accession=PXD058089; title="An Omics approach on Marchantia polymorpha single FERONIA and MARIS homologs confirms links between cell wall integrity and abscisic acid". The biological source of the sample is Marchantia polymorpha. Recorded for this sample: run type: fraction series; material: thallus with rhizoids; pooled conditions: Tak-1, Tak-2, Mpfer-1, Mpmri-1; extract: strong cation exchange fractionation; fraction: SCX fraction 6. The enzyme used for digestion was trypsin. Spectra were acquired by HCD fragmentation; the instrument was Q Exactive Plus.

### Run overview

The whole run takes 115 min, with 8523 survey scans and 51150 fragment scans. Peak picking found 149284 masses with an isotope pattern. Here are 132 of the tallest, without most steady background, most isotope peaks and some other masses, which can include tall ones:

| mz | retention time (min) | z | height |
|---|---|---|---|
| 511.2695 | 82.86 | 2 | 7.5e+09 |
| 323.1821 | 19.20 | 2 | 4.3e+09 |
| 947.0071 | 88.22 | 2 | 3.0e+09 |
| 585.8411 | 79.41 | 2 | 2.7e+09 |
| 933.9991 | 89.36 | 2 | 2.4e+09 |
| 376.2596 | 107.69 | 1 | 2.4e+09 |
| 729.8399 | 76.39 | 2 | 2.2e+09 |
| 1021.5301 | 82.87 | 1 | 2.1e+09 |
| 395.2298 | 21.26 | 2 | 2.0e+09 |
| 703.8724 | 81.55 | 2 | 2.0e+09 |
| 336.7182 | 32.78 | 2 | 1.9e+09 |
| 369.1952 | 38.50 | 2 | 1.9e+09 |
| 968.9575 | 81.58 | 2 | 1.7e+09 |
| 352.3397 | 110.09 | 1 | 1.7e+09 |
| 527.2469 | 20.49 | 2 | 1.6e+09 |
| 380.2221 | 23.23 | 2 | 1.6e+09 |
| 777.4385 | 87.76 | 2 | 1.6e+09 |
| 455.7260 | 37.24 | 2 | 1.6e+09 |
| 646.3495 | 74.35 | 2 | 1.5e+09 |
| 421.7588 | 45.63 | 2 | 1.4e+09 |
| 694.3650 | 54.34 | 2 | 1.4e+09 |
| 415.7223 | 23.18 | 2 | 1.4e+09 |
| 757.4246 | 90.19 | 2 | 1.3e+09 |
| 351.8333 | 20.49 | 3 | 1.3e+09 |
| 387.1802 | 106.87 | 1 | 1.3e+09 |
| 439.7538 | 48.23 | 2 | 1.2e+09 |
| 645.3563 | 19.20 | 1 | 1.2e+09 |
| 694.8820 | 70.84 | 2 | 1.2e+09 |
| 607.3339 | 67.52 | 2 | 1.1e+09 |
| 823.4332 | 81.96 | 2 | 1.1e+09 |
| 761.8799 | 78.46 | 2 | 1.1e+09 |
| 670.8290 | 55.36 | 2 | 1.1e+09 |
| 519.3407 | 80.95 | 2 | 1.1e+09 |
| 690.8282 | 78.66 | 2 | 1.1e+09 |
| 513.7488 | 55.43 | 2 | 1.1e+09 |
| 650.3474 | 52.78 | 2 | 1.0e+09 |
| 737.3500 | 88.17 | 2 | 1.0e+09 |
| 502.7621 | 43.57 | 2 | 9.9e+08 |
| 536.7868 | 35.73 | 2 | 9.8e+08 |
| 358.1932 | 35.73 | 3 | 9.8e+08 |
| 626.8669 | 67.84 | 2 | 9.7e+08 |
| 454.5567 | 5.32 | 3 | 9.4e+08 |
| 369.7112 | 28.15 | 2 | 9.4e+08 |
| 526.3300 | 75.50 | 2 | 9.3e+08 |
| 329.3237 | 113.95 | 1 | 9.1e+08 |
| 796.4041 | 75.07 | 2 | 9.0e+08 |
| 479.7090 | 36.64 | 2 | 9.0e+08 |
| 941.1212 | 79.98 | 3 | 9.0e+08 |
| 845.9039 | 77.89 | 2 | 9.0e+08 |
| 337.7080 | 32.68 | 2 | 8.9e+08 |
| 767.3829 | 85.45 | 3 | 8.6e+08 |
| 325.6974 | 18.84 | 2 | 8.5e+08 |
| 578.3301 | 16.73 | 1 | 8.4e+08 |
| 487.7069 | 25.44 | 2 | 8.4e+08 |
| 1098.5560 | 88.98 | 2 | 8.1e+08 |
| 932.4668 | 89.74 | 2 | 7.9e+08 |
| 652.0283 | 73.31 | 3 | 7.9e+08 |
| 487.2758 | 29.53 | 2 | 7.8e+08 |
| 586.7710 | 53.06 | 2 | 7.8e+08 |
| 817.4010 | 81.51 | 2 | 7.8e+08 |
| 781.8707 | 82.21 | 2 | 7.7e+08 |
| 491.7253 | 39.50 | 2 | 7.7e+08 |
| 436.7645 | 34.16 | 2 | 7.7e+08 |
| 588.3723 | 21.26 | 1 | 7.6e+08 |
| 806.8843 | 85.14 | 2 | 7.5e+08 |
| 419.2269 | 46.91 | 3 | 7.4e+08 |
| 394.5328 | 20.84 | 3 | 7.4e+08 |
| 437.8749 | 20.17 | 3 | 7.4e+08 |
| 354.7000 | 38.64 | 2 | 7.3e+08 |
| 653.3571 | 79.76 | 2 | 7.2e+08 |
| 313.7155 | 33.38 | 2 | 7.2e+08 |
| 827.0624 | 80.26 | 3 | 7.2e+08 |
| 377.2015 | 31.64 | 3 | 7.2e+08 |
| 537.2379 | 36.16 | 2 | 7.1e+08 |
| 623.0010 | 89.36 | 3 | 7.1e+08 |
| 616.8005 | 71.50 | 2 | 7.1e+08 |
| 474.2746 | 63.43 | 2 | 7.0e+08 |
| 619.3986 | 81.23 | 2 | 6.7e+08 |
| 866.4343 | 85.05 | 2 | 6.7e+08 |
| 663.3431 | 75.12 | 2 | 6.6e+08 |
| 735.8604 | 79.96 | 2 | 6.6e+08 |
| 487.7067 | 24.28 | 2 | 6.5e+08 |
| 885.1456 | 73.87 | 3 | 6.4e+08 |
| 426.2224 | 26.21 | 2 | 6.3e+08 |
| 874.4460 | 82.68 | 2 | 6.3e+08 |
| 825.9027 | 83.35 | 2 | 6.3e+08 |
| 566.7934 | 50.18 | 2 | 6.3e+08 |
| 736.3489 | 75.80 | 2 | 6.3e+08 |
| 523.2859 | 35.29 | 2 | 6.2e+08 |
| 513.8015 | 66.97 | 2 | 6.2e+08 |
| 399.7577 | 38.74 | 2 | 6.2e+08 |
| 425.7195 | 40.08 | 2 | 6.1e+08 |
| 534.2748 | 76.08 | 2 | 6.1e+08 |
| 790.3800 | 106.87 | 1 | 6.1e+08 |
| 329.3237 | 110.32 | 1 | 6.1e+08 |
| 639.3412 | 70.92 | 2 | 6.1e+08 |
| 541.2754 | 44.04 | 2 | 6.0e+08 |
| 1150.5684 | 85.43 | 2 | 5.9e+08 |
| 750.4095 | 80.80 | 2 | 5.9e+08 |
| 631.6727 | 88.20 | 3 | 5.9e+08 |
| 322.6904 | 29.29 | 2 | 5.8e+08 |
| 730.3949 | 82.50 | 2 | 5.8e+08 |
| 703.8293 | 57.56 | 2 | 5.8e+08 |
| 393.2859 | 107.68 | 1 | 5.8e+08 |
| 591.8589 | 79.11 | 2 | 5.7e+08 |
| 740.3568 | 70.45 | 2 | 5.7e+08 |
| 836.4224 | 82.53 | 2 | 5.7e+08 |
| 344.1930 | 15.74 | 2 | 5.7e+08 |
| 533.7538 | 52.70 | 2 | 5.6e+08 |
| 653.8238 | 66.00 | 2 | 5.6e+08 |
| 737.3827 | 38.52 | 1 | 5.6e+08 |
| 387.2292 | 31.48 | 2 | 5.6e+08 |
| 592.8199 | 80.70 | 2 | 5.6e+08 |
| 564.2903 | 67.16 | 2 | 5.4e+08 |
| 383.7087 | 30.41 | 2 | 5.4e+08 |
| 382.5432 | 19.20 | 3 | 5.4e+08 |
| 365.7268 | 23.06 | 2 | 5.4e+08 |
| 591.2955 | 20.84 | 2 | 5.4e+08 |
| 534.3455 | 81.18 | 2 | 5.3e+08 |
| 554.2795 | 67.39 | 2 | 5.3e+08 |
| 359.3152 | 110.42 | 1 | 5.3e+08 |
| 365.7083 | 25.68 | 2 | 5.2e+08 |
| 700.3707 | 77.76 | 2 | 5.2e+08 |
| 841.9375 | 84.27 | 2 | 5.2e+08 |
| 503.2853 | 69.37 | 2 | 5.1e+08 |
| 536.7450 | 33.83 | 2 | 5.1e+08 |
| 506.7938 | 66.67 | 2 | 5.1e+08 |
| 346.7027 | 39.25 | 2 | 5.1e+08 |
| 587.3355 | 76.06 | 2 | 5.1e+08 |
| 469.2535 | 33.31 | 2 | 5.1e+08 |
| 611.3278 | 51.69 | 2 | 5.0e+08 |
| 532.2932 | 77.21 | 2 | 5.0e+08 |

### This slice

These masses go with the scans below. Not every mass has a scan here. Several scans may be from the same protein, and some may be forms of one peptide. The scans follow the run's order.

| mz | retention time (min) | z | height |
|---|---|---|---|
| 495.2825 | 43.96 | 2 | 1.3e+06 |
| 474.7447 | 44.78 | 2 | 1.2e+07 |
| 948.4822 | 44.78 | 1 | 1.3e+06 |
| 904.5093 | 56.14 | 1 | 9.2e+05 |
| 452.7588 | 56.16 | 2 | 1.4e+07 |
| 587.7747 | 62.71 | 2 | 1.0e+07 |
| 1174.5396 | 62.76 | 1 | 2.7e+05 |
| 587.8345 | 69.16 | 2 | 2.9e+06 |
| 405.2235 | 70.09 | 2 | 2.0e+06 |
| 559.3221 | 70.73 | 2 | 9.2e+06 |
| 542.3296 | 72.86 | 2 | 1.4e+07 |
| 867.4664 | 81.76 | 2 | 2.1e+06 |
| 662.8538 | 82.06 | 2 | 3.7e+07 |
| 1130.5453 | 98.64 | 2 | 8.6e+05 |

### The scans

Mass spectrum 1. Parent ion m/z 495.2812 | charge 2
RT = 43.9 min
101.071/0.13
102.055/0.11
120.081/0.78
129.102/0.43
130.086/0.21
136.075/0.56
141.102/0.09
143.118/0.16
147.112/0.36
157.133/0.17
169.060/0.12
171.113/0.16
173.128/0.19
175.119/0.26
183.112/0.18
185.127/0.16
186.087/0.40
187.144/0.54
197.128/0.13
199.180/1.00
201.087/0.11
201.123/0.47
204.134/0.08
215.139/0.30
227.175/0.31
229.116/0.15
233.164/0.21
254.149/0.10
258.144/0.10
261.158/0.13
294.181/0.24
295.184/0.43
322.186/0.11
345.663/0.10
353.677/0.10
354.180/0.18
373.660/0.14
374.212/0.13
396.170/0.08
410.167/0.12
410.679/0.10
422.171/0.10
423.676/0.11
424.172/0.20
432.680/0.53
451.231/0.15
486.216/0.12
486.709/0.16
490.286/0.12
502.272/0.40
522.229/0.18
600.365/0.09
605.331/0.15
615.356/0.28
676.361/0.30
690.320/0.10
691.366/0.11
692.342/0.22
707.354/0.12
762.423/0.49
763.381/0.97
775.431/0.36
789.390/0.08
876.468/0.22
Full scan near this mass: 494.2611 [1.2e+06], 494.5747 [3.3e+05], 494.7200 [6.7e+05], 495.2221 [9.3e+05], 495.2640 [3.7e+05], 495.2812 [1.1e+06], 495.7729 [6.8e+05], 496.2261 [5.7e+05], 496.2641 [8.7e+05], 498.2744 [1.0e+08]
Annotated peaks: 147.11 is y1 +K; 490.29 is y4 +TLE; 692.34 is y6 +SD; 763.38 is y7 +A; 876.47 is y8 +L; 227.18 is b2 +LL; 129.10 is y1-H2O; 130.09 is y1-NH3; 258.14 is y2-H2O; 199.18 is a2; 102.06 is imm. E
Matches:
* LLASDTLEK (confidence 0.98)
Likely also present: EVFLQQAR (2+, m/z 495.77): 175.12 is y1; 229.12 is b2; 374.21 is y3; 502.27 is y4; 615.36 is y5; 762.42 is y6

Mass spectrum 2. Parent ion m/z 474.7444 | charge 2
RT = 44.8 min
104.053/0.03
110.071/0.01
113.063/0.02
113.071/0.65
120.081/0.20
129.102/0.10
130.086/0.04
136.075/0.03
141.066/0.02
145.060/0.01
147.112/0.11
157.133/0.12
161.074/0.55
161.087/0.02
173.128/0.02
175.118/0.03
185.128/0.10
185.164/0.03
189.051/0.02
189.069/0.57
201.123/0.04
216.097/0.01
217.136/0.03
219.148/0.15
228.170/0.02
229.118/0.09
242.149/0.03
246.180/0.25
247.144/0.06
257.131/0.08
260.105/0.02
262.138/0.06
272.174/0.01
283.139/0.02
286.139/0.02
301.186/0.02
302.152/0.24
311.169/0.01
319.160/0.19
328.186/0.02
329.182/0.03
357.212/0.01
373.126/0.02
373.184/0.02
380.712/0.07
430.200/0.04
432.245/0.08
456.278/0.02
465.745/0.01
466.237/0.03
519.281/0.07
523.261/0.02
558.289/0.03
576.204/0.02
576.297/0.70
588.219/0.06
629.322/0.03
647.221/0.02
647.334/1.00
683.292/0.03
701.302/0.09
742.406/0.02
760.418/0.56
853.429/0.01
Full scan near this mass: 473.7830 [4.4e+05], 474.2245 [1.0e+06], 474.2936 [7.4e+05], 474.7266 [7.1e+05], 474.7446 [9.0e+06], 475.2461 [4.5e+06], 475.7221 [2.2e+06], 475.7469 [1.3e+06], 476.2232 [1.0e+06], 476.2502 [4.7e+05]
Annotated peaks: 147.11 is y1 +K; 262.14 is y2 +D; 319.16 is y3 +G; 432.25 is y4 +L; 519.28 is y5 +S; 576.30 is y6 +G; 647.33 is y7 +A; 760.42 is y8 +L; 380.71 is y8++; 189.07 is b2 +GM; 302.15 is b3 +L; 129.10 is y1-H2O; 130.09 is y1-NH3; 558.29 is y6-H2O; 629.32 is y7-H2O; 742.41 is y8-H2O; 161.07 is a2; 145.06 is GS internal; 157.13 is LA-CO internal; 173.13 is SL-CO internal; 185.13 is LA internal; 201.12 is SL internal; 216.10 is AGS internal; 242.15 is LAG internal; 286.14 is LGD internal; 329.18 is LAGS internal; 104.05 is imm. M
Matches:
* GMLAGSLGDK (confidence 0.99)

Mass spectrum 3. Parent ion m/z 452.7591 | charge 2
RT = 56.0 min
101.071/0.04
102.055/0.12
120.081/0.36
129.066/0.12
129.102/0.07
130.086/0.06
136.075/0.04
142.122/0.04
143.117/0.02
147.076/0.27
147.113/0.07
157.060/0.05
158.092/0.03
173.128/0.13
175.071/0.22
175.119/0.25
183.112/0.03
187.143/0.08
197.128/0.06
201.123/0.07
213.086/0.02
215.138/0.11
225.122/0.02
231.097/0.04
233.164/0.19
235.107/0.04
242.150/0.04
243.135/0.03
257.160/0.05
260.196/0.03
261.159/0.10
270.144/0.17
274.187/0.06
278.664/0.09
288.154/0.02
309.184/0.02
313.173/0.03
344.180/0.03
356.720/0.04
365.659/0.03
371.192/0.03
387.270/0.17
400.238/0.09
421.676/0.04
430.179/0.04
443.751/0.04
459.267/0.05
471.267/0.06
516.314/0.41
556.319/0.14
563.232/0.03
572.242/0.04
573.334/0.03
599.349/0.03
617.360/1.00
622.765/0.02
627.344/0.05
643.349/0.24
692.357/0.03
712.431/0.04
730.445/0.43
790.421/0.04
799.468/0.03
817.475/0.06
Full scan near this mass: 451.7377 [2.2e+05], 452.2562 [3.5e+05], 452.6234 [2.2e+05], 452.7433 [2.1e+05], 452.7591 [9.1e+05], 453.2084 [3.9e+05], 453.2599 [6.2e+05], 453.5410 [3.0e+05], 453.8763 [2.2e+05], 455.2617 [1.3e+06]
Annotated peaks: 175.12 is y1 +R; 274.19 is y2 +V; 387.27 is y3 +L; 516.31 is y4 +E; 617.36 is y5 +T; 309.18 is y5++; 730.45 is y6 +L; 817.48 is y7 +S; 175.07 is b2 +SS; 288.15 is b3 +L; 158.09 is y1-NH3; 257.16 is y2-NH3; 599.35 is y5-H2O; 712.43 is y6-H2O; 356.72 is y6-H2O++; 799.47 is y7-H2O; 400.24 is y7-H2O++; 157.06 is b2-H2O; 270.14 is b3-H2O; 371.19 is b4-H2O; 147.08 is a2; 443.75 is prec-H2O++; 173.13 is SL-CO internal; 183.11 is SL-H2O internal; 187.14 is LT-CO internal; 197.13 is LT-H2O internal; 201.12 is SL internal; 213.09 is TE-H2O internal; 215.14 is LT internal; 225.12 is EL-H2O internal; 231.10 is TE internal; 243.14 is EL internal; 344.18 is LTE internal; 102.06 is imm. E
Matches:
* SSLTELVR (confidence 0.99)

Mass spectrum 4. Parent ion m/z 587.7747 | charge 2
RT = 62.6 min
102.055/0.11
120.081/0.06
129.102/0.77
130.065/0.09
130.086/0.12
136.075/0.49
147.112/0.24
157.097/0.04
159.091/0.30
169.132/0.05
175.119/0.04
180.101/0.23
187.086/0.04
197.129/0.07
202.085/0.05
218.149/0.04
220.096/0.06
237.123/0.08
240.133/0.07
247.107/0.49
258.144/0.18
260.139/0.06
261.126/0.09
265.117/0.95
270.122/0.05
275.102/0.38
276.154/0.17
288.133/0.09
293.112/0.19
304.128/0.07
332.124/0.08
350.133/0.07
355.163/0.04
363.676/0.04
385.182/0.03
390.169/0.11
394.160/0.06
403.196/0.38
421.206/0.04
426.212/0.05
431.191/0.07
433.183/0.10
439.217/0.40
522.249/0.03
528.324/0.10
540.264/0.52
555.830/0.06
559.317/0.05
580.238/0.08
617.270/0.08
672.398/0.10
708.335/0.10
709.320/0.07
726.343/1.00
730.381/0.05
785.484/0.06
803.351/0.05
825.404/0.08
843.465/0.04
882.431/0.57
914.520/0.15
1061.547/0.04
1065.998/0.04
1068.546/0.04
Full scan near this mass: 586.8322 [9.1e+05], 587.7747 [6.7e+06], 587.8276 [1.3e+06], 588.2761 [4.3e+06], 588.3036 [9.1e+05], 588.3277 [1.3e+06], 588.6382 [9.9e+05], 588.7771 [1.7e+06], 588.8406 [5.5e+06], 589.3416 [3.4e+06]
Annotated peaks: 147.11 is y1 +K; 276.15 is y2 +E; 439.22 is y3 +Y; 540.26 is y4 +T; 726.34 is y5 +W; 363.68 is y5++; 825.40 is y6 +V; 882.43 is y7 +G; 293.11 is b2 +EY; 350.13 is b3 +G; 129.10 is y1-H2O; 130.09 is y1-NH3; 258.14 is y2-H2O; 421.21 is y3-H2O; 522.25 is y4-H2O; 708.34 is y5-H2O; 709.32 is y5-NH3; 355.16 is y5-NH3++; 275.10 is b2-H2O; 332.12 is b3-H2O; 431.19 is b4-H2O; 617.27 is b5-H2O; 102.06 is a1; 265.12 is a2; 157.10 is GV internal; 260.14 is WT-CO internal; 270.12 is WT-H2O internal; 288.13 is WT internal; 394.16 is TYE internal; 580.24 is WTYE internal; 136.08 is imm. Y; 159.09 is imm. W
Matches:
* EYGVWTYEK (confidence 0.99)

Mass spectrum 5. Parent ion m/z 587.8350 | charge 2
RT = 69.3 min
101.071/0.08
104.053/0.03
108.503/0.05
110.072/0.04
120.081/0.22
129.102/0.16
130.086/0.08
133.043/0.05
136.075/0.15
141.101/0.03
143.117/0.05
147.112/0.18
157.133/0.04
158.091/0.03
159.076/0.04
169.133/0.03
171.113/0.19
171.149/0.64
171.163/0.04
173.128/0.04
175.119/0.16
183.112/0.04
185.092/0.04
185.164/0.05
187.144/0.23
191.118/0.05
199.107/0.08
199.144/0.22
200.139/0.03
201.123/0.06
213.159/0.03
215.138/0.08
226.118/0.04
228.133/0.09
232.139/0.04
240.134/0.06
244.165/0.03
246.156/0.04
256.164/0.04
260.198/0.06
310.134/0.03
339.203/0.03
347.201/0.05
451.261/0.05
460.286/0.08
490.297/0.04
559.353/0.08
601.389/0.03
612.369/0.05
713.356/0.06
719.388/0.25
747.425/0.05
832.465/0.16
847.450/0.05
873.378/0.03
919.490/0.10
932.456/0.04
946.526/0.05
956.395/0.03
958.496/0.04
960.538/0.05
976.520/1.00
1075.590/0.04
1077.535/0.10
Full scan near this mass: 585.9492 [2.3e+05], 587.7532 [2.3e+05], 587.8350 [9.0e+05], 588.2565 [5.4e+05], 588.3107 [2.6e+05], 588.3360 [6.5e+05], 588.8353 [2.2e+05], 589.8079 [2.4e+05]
Annotated peaks: 175.12 is y1 +R; 246.16 is y2 +A; 347.20 is y3 +T; 460.29 is y4 +L; 559.35 is y5 +V; 719.39 is y6 +C(+57.02); 832.47 is y7 +L; 919.49 is y8 +S; 976.52 is y9 +G; 1075.59 is y10 +V; 199.14 is b2 +VV; 256.16 is b3 +G; 158.09 is y1-NH3; 958.50 is y9-H2O; 171.15 is a2; 173.13 is SL-CO internal; 183.11 is SL-H2O internal; 185.16 is VL-CO internal; 187.14 is LT-CO internal; 201.12 is SL internal; 213.16 is VL internal; 215.14 is LT internal; 133.04 is imm. C(cam)
Matches:
* VVGSLC(+57.02)VLTAR (confidence 0.99)

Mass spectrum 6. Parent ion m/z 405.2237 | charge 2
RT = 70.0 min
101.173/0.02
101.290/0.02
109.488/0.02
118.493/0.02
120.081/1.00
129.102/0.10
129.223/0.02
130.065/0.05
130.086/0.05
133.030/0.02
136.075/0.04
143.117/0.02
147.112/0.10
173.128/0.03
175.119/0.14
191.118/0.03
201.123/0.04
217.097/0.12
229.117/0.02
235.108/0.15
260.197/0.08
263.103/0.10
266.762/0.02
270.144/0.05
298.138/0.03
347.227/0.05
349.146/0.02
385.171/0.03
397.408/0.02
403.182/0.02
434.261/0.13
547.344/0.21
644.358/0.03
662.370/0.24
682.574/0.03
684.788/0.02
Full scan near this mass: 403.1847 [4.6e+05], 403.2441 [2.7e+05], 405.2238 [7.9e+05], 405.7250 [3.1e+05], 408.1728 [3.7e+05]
Annotated peaks: 147.11 is y1 +K; 260.20 is y2 +I; 347.23 is y3 +S; 434.26 is y4 +S; 547.34 is y5 +L; 662.37 is y6 +D; 263.10 is b2 +FD; 129.10 is y1-H2O; 130.09 is y1-NH3; 644.36 is y6-H2O; 235.11 is a2; 173.13 is LS-CO internal; 201.12 is LS internal; 229.12 is DL internal; 403.18 is DLSS internal; 120.08 is imm. F
Matches:
* FDLSSIK (confidence 0.98)

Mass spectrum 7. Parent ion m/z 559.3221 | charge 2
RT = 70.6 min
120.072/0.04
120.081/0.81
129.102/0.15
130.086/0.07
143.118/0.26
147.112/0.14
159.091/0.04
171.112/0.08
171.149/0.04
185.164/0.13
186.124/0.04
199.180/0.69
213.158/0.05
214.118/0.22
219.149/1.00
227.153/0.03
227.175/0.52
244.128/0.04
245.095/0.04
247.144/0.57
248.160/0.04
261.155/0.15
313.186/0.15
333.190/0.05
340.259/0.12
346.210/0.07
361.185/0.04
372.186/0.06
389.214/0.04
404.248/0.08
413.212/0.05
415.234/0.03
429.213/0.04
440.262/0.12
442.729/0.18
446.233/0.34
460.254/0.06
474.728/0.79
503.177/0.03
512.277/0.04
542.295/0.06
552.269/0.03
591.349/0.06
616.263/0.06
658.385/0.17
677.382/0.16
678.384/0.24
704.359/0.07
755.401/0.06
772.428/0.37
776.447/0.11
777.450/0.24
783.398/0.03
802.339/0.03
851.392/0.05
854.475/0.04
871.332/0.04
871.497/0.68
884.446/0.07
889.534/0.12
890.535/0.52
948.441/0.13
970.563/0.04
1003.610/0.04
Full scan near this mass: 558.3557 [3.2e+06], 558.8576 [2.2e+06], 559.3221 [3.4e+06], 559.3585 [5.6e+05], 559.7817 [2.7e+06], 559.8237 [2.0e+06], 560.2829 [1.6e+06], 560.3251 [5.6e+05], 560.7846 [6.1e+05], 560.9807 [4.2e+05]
Annotated peaks: 147.11 is y1 +K; 261.16 is y2 +N; 389.21 is y3 +Q; 446.23 is y4 +G; 658.39 is y6 +VL; 772.43 is y7 +N; 871.50 is y8 +V; 970.56 is y9 +V; 247.14 is b2 +FV; 346.21 is b3 +V; 460.25 is b4 +N; 129.10 is y1-H2O; 130.09 is y1-NH3; 244.13 is y2-NH3; 372.19 is y3-NH3; 429.21 is y4-NH3; 755.40 is y7-NH3; 854.48 is y8-NH3; 542.30 is b5-NH3; 219.15 is a2; 143.12 is LG-CO internal; 171.11 is LG internal; 185.16 is VL-CO internal; 186.12 is VN-CO internal; 213.16 is VL internal; 214.12 is VN internal; 313.19 is VVN internal; 413.21 is LGQN internal; 120.08 is imm. F
Matches:
* FVVNVLGQNK (confidence 0.99)
Likely also present: IILVSSVGVTK (2+, m/z 558.36): 227.18 is b2; 248.16 is y2; 340.26 is b3; 404.25 is y4; 677.38 is y7; 776.45 is y8; 889.53 is y9

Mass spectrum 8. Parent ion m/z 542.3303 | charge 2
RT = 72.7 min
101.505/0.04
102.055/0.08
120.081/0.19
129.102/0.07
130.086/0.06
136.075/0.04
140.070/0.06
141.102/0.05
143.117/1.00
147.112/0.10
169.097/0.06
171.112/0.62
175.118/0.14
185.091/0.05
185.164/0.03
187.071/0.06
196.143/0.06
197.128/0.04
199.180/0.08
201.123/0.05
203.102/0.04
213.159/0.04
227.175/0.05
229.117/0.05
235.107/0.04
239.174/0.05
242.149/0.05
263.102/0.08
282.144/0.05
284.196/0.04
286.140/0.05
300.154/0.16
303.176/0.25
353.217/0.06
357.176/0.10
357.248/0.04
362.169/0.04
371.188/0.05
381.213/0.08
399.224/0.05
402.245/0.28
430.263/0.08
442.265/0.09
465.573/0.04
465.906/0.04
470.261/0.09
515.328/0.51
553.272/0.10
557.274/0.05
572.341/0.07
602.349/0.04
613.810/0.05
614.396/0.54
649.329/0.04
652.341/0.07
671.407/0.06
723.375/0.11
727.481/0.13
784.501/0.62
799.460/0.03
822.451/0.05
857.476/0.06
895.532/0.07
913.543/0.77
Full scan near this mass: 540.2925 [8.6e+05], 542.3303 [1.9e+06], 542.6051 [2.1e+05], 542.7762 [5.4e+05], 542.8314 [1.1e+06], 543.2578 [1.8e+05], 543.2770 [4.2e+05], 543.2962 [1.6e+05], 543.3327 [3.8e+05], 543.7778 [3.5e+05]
Annotated peaks: 175.12 is y1 +R; 303.18 is y3 +GA; 402.25 is y4 +V; 515.33 is y5 +L; 614.40 is y6 +V; 727.48 is y7 +L; 784.50 is y8 +G; 913.54 is y9 +E; 171.11 is b2 +AV; 300.15 is b3 +E; 357.18 is b4 +G; 470.26 is b5 +L; 895.53 is y9-H2O; 282.14 is b3-H2O; 143.12 is a2; 442.27 is a5; 185.16 is LV-CO internal; 187.07 is EG internal; 201.12 is VE-CO internal; 213.16 is LV internal; 229.12 is VE internal; 286.14 is VEG internal; 399.22 is VEGL internal; 102.06 is imm. E
Matches:
* AVEGLVLVGAR (confidence 0.99)

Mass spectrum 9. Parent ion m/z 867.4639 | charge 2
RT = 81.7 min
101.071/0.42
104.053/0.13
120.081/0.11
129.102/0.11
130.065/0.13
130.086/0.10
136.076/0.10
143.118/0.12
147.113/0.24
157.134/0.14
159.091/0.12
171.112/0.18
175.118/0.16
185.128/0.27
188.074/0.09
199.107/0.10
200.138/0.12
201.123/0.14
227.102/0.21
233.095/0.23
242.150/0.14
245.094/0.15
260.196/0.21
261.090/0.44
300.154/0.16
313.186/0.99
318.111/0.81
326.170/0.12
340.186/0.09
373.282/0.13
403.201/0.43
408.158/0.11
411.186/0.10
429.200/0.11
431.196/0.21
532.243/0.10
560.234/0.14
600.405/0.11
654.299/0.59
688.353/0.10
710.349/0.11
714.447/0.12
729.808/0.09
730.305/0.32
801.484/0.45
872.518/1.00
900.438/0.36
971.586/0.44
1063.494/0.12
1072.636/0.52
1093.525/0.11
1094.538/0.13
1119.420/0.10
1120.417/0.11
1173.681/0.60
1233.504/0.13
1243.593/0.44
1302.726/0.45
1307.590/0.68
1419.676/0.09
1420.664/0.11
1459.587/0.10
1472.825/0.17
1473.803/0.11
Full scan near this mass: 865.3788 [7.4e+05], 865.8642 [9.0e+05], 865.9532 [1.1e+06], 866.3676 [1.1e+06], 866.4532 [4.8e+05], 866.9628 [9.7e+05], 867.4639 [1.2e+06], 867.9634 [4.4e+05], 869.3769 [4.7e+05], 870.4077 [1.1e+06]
Annotated peaks: 147.11 is y1 +K; 260.20 is y2 +L; 373.28 is y3 +I; 600.41 is y6 +GGL; 714.45 is y7 +N; 801.48 is y8 +S; 872.52 is y9 +A; 971.59 is y10 +V; 1072.64 is y11 +T; 1173.68 is y12 +T; 1302.73 is y13 +E; 1472.83 is y15 +GL; 261.09 is b2 +ME; 318.11 is b3 +G; 431.20 is b4 +L; 560.23 is b5 +E; 129.10 is y1-H2O; 130.09 is y1-NH3; 233.10 is a2; 403.20 is a4; 532.24 is a5; 143.12 is GL-CO internal; 171.11 is GL internal; 201.12 is TV internal; 300.15 is EGL internal; 429.20 is EGLE internal; 104.05 is imm. M
Matches:
* MEGLETTVASNGGLILK isolated at M+1 (confidence 0.99)

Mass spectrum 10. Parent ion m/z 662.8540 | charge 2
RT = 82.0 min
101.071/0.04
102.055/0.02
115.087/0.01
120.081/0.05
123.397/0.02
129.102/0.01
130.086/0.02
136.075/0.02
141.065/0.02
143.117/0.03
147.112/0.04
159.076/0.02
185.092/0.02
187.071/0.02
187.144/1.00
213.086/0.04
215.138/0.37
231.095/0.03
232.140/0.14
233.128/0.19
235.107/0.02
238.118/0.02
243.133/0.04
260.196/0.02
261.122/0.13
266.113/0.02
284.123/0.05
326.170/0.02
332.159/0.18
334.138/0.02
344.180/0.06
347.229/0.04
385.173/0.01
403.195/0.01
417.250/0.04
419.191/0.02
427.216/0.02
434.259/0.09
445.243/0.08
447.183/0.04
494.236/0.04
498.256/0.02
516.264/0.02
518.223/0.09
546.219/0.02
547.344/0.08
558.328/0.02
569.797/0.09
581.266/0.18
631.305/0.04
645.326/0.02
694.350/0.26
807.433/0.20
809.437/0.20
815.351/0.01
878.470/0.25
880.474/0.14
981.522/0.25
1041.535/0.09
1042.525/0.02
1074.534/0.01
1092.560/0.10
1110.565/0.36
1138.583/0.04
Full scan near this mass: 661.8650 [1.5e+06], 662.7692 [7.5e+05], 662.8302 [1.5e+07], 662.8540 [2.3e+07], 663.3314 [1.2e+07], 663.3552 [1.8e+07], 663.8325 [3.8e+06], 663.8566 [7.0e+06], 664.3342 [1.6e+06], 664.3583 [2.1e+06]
Compared with scan 6, this peptide measures about 515.26 Da heavier. The peaks in common include scan 6's y1, y2, y3, y4 and y5.
Annotated peaks: 147.11 is y1 +K; 260.20 is y2 +I; 347.23 is y3 +S; 434.26 is y4 +S; 547.34 is y5 +L; 809.44 is y7 +FD; 880.47 is y8 +A; 981.52 is y9 +T; 1110.57 is y10 +E; 215.14 is b2 +TL; 344.18 is b3 +E; 516.26 is b5 +TA; 129.10 is y1-H2O; 130.09 is y1-NH3; 1092.56 is y10-H2O; 326.17 is b3-H2O; 427.22 is b4-H2O; 498.26 is b5-H2O; 645.33 is b6-H2O; 187.14 is a2; 213.09 is ET-H2O internal; 231.10 is ET internal; 243.13 is LE internal; 334.14 is AFD internal; 102.06 is imm. E; 120.08 is imm. F
Matches:
* TLETAFDLSSIK (confidence 0.99)

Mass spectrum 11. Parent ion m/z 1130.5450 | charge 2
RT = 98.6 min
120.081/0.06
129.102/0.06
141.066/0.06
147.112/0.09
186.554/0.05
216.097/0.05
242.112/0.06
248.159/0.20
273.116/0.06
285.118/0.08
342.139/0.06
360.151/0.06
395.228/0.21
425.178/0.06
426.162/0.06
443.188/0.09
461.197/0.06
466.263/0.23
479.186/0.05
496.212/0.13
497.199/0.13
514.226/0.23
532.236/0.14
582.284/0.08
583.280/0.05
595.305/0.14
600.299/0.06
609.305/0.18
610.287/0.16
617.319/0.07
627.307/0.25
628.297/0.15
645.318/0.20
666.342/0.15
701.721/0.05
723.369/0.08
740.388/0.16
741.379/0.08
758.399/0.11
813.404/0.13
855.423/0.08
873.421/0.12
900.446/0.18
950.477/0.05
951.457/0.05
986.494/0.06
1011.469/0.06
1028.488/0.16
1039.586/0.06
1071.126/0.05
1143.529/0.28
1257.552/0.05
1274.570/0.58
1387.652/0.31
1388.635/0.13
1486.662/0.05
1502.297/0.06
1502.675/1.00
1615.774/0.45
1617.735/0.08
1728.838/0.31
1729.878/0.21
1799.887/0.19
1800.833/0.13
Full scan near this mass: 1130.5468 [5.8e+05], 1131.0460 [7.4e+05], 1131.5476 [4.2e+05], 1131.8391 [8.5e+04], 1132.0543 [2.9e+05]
Annotated peaks: 147.11 is y1 +K; 248.16 is y2 +T; 395.23 is y3 +F; 466.26 is y4 +A; 595.31 is y5 +E; 666.34 is y6 +A; 813.40 is y7 +F; 900.45 is y8 +S; 1028.49 is y9 +Q; 1143.53 is y10 +D; 1274.57 is y11 +M; 1387.65 is y12 +I; 1502.68 is y13 +D; 1615.77 is y14 +I; 1728.84 is y15 +L; 1799.89 is y16 +A; 273.12 is b3 +GTN; 360.15 is b4 +S; 461.20 is b5 +T; 532.24 is b6 +A; 645.32 is b7 +L; 758.40 is b8 +I; 873.42 is b9 +D; 129.10 is y1-H2O; 1011.47 is y9-NH3; 1257.55 is y11-NH3; 141.07 is b2-H2O; 342.14 is b4-H2O; 443.19 is b5-H2O; 514.23 is b6-H2O; 627.31 is b7-H2O; 628.30 is b7-NH3; 740.39 is b8-H2O; 741.38 is b8-NH3; 855.42 is b9-H2O; 617.32 is a7; 216.10 is TN internal; 120.08 is imm. F
Matches:
* GTNSTALIDIMDQSFAEAFTK (confidence 0.99)

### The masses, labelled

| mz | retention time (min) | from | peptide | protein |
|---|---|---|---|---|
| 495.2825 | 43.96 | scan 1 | LLASDTLEK | Flavodoxin-like domain-containing protein (A0A176VWM7) |
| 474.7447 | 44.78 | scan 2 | GMLAGSLGDK | Flavodoxin-like domain-containing protein (A0A176VWM7) |
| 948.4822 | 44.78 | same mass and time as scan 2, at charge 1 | GMLAGSLGDK | Flavodoxin-like domain-containing protein (A0A176VWM7) |
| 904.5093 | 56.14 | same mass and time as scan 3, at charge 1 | SSLTELVR | Flavodoxin-like domain-containing protein (A0A176VWM7) |
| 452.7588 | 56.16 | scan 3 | SSLTELVR | Flavodoxin-like domain-containing protein (A0A176VWM7) |
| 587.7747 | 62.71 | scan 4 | EYGVWTYEK | Flavodoxin-like domain-containing protein (A0A176VWM7) |
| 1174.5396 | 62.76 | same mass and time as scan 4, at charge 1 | EYGVWTYEK | Flavodoxin-like domain-containing protein (A0A176VWM7) |
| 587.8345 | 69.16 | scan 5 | VVGSLC(+57.02)VLTAR | Flavodoxin-like domain-containing protein (A0A176VWM7) |
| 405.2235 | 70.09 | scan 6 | FDLSSIK | Flavodoxin-like domain-containing protein (A0A176VWM7) |
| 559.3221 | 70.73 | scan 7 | FVVNVLGQNK | Flavodoxin-like domain-containing protein (A0A176VWM7) |
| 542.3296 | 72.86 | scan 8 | AVEGLVLVGAR | Flavodoxin-like domain-containing protein (A0A176VWM7) |
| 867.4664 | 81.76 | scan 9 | MEGLETTVASNGGLILK isolated at M+1 | Flavodoxin-like domain-containing protein (A0A176VWM7) |
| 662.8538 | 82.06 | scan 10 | TLETAFDLSSIK | Flavodoxin-like domain-containing protein (A0A176VWM7) |
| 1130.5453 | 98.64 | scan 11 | GTNSTALIDIMDQSFAEAFTK | Flavodoxin-like domain-containing protein (A0A176VWM7) |

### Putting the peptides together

- Scans 1, 2, 3, 4, 5, 6, 7, 8, 9, 10 and 11: 11 peptides of Flavodoxin-like domain-containing protein (AXG93_1052s1090, A0A176VWM7). These scans cover residues 158-190, 234-242, 378-387, 403-419, 616-626, 658-678 and 697-713 of its 762 residues.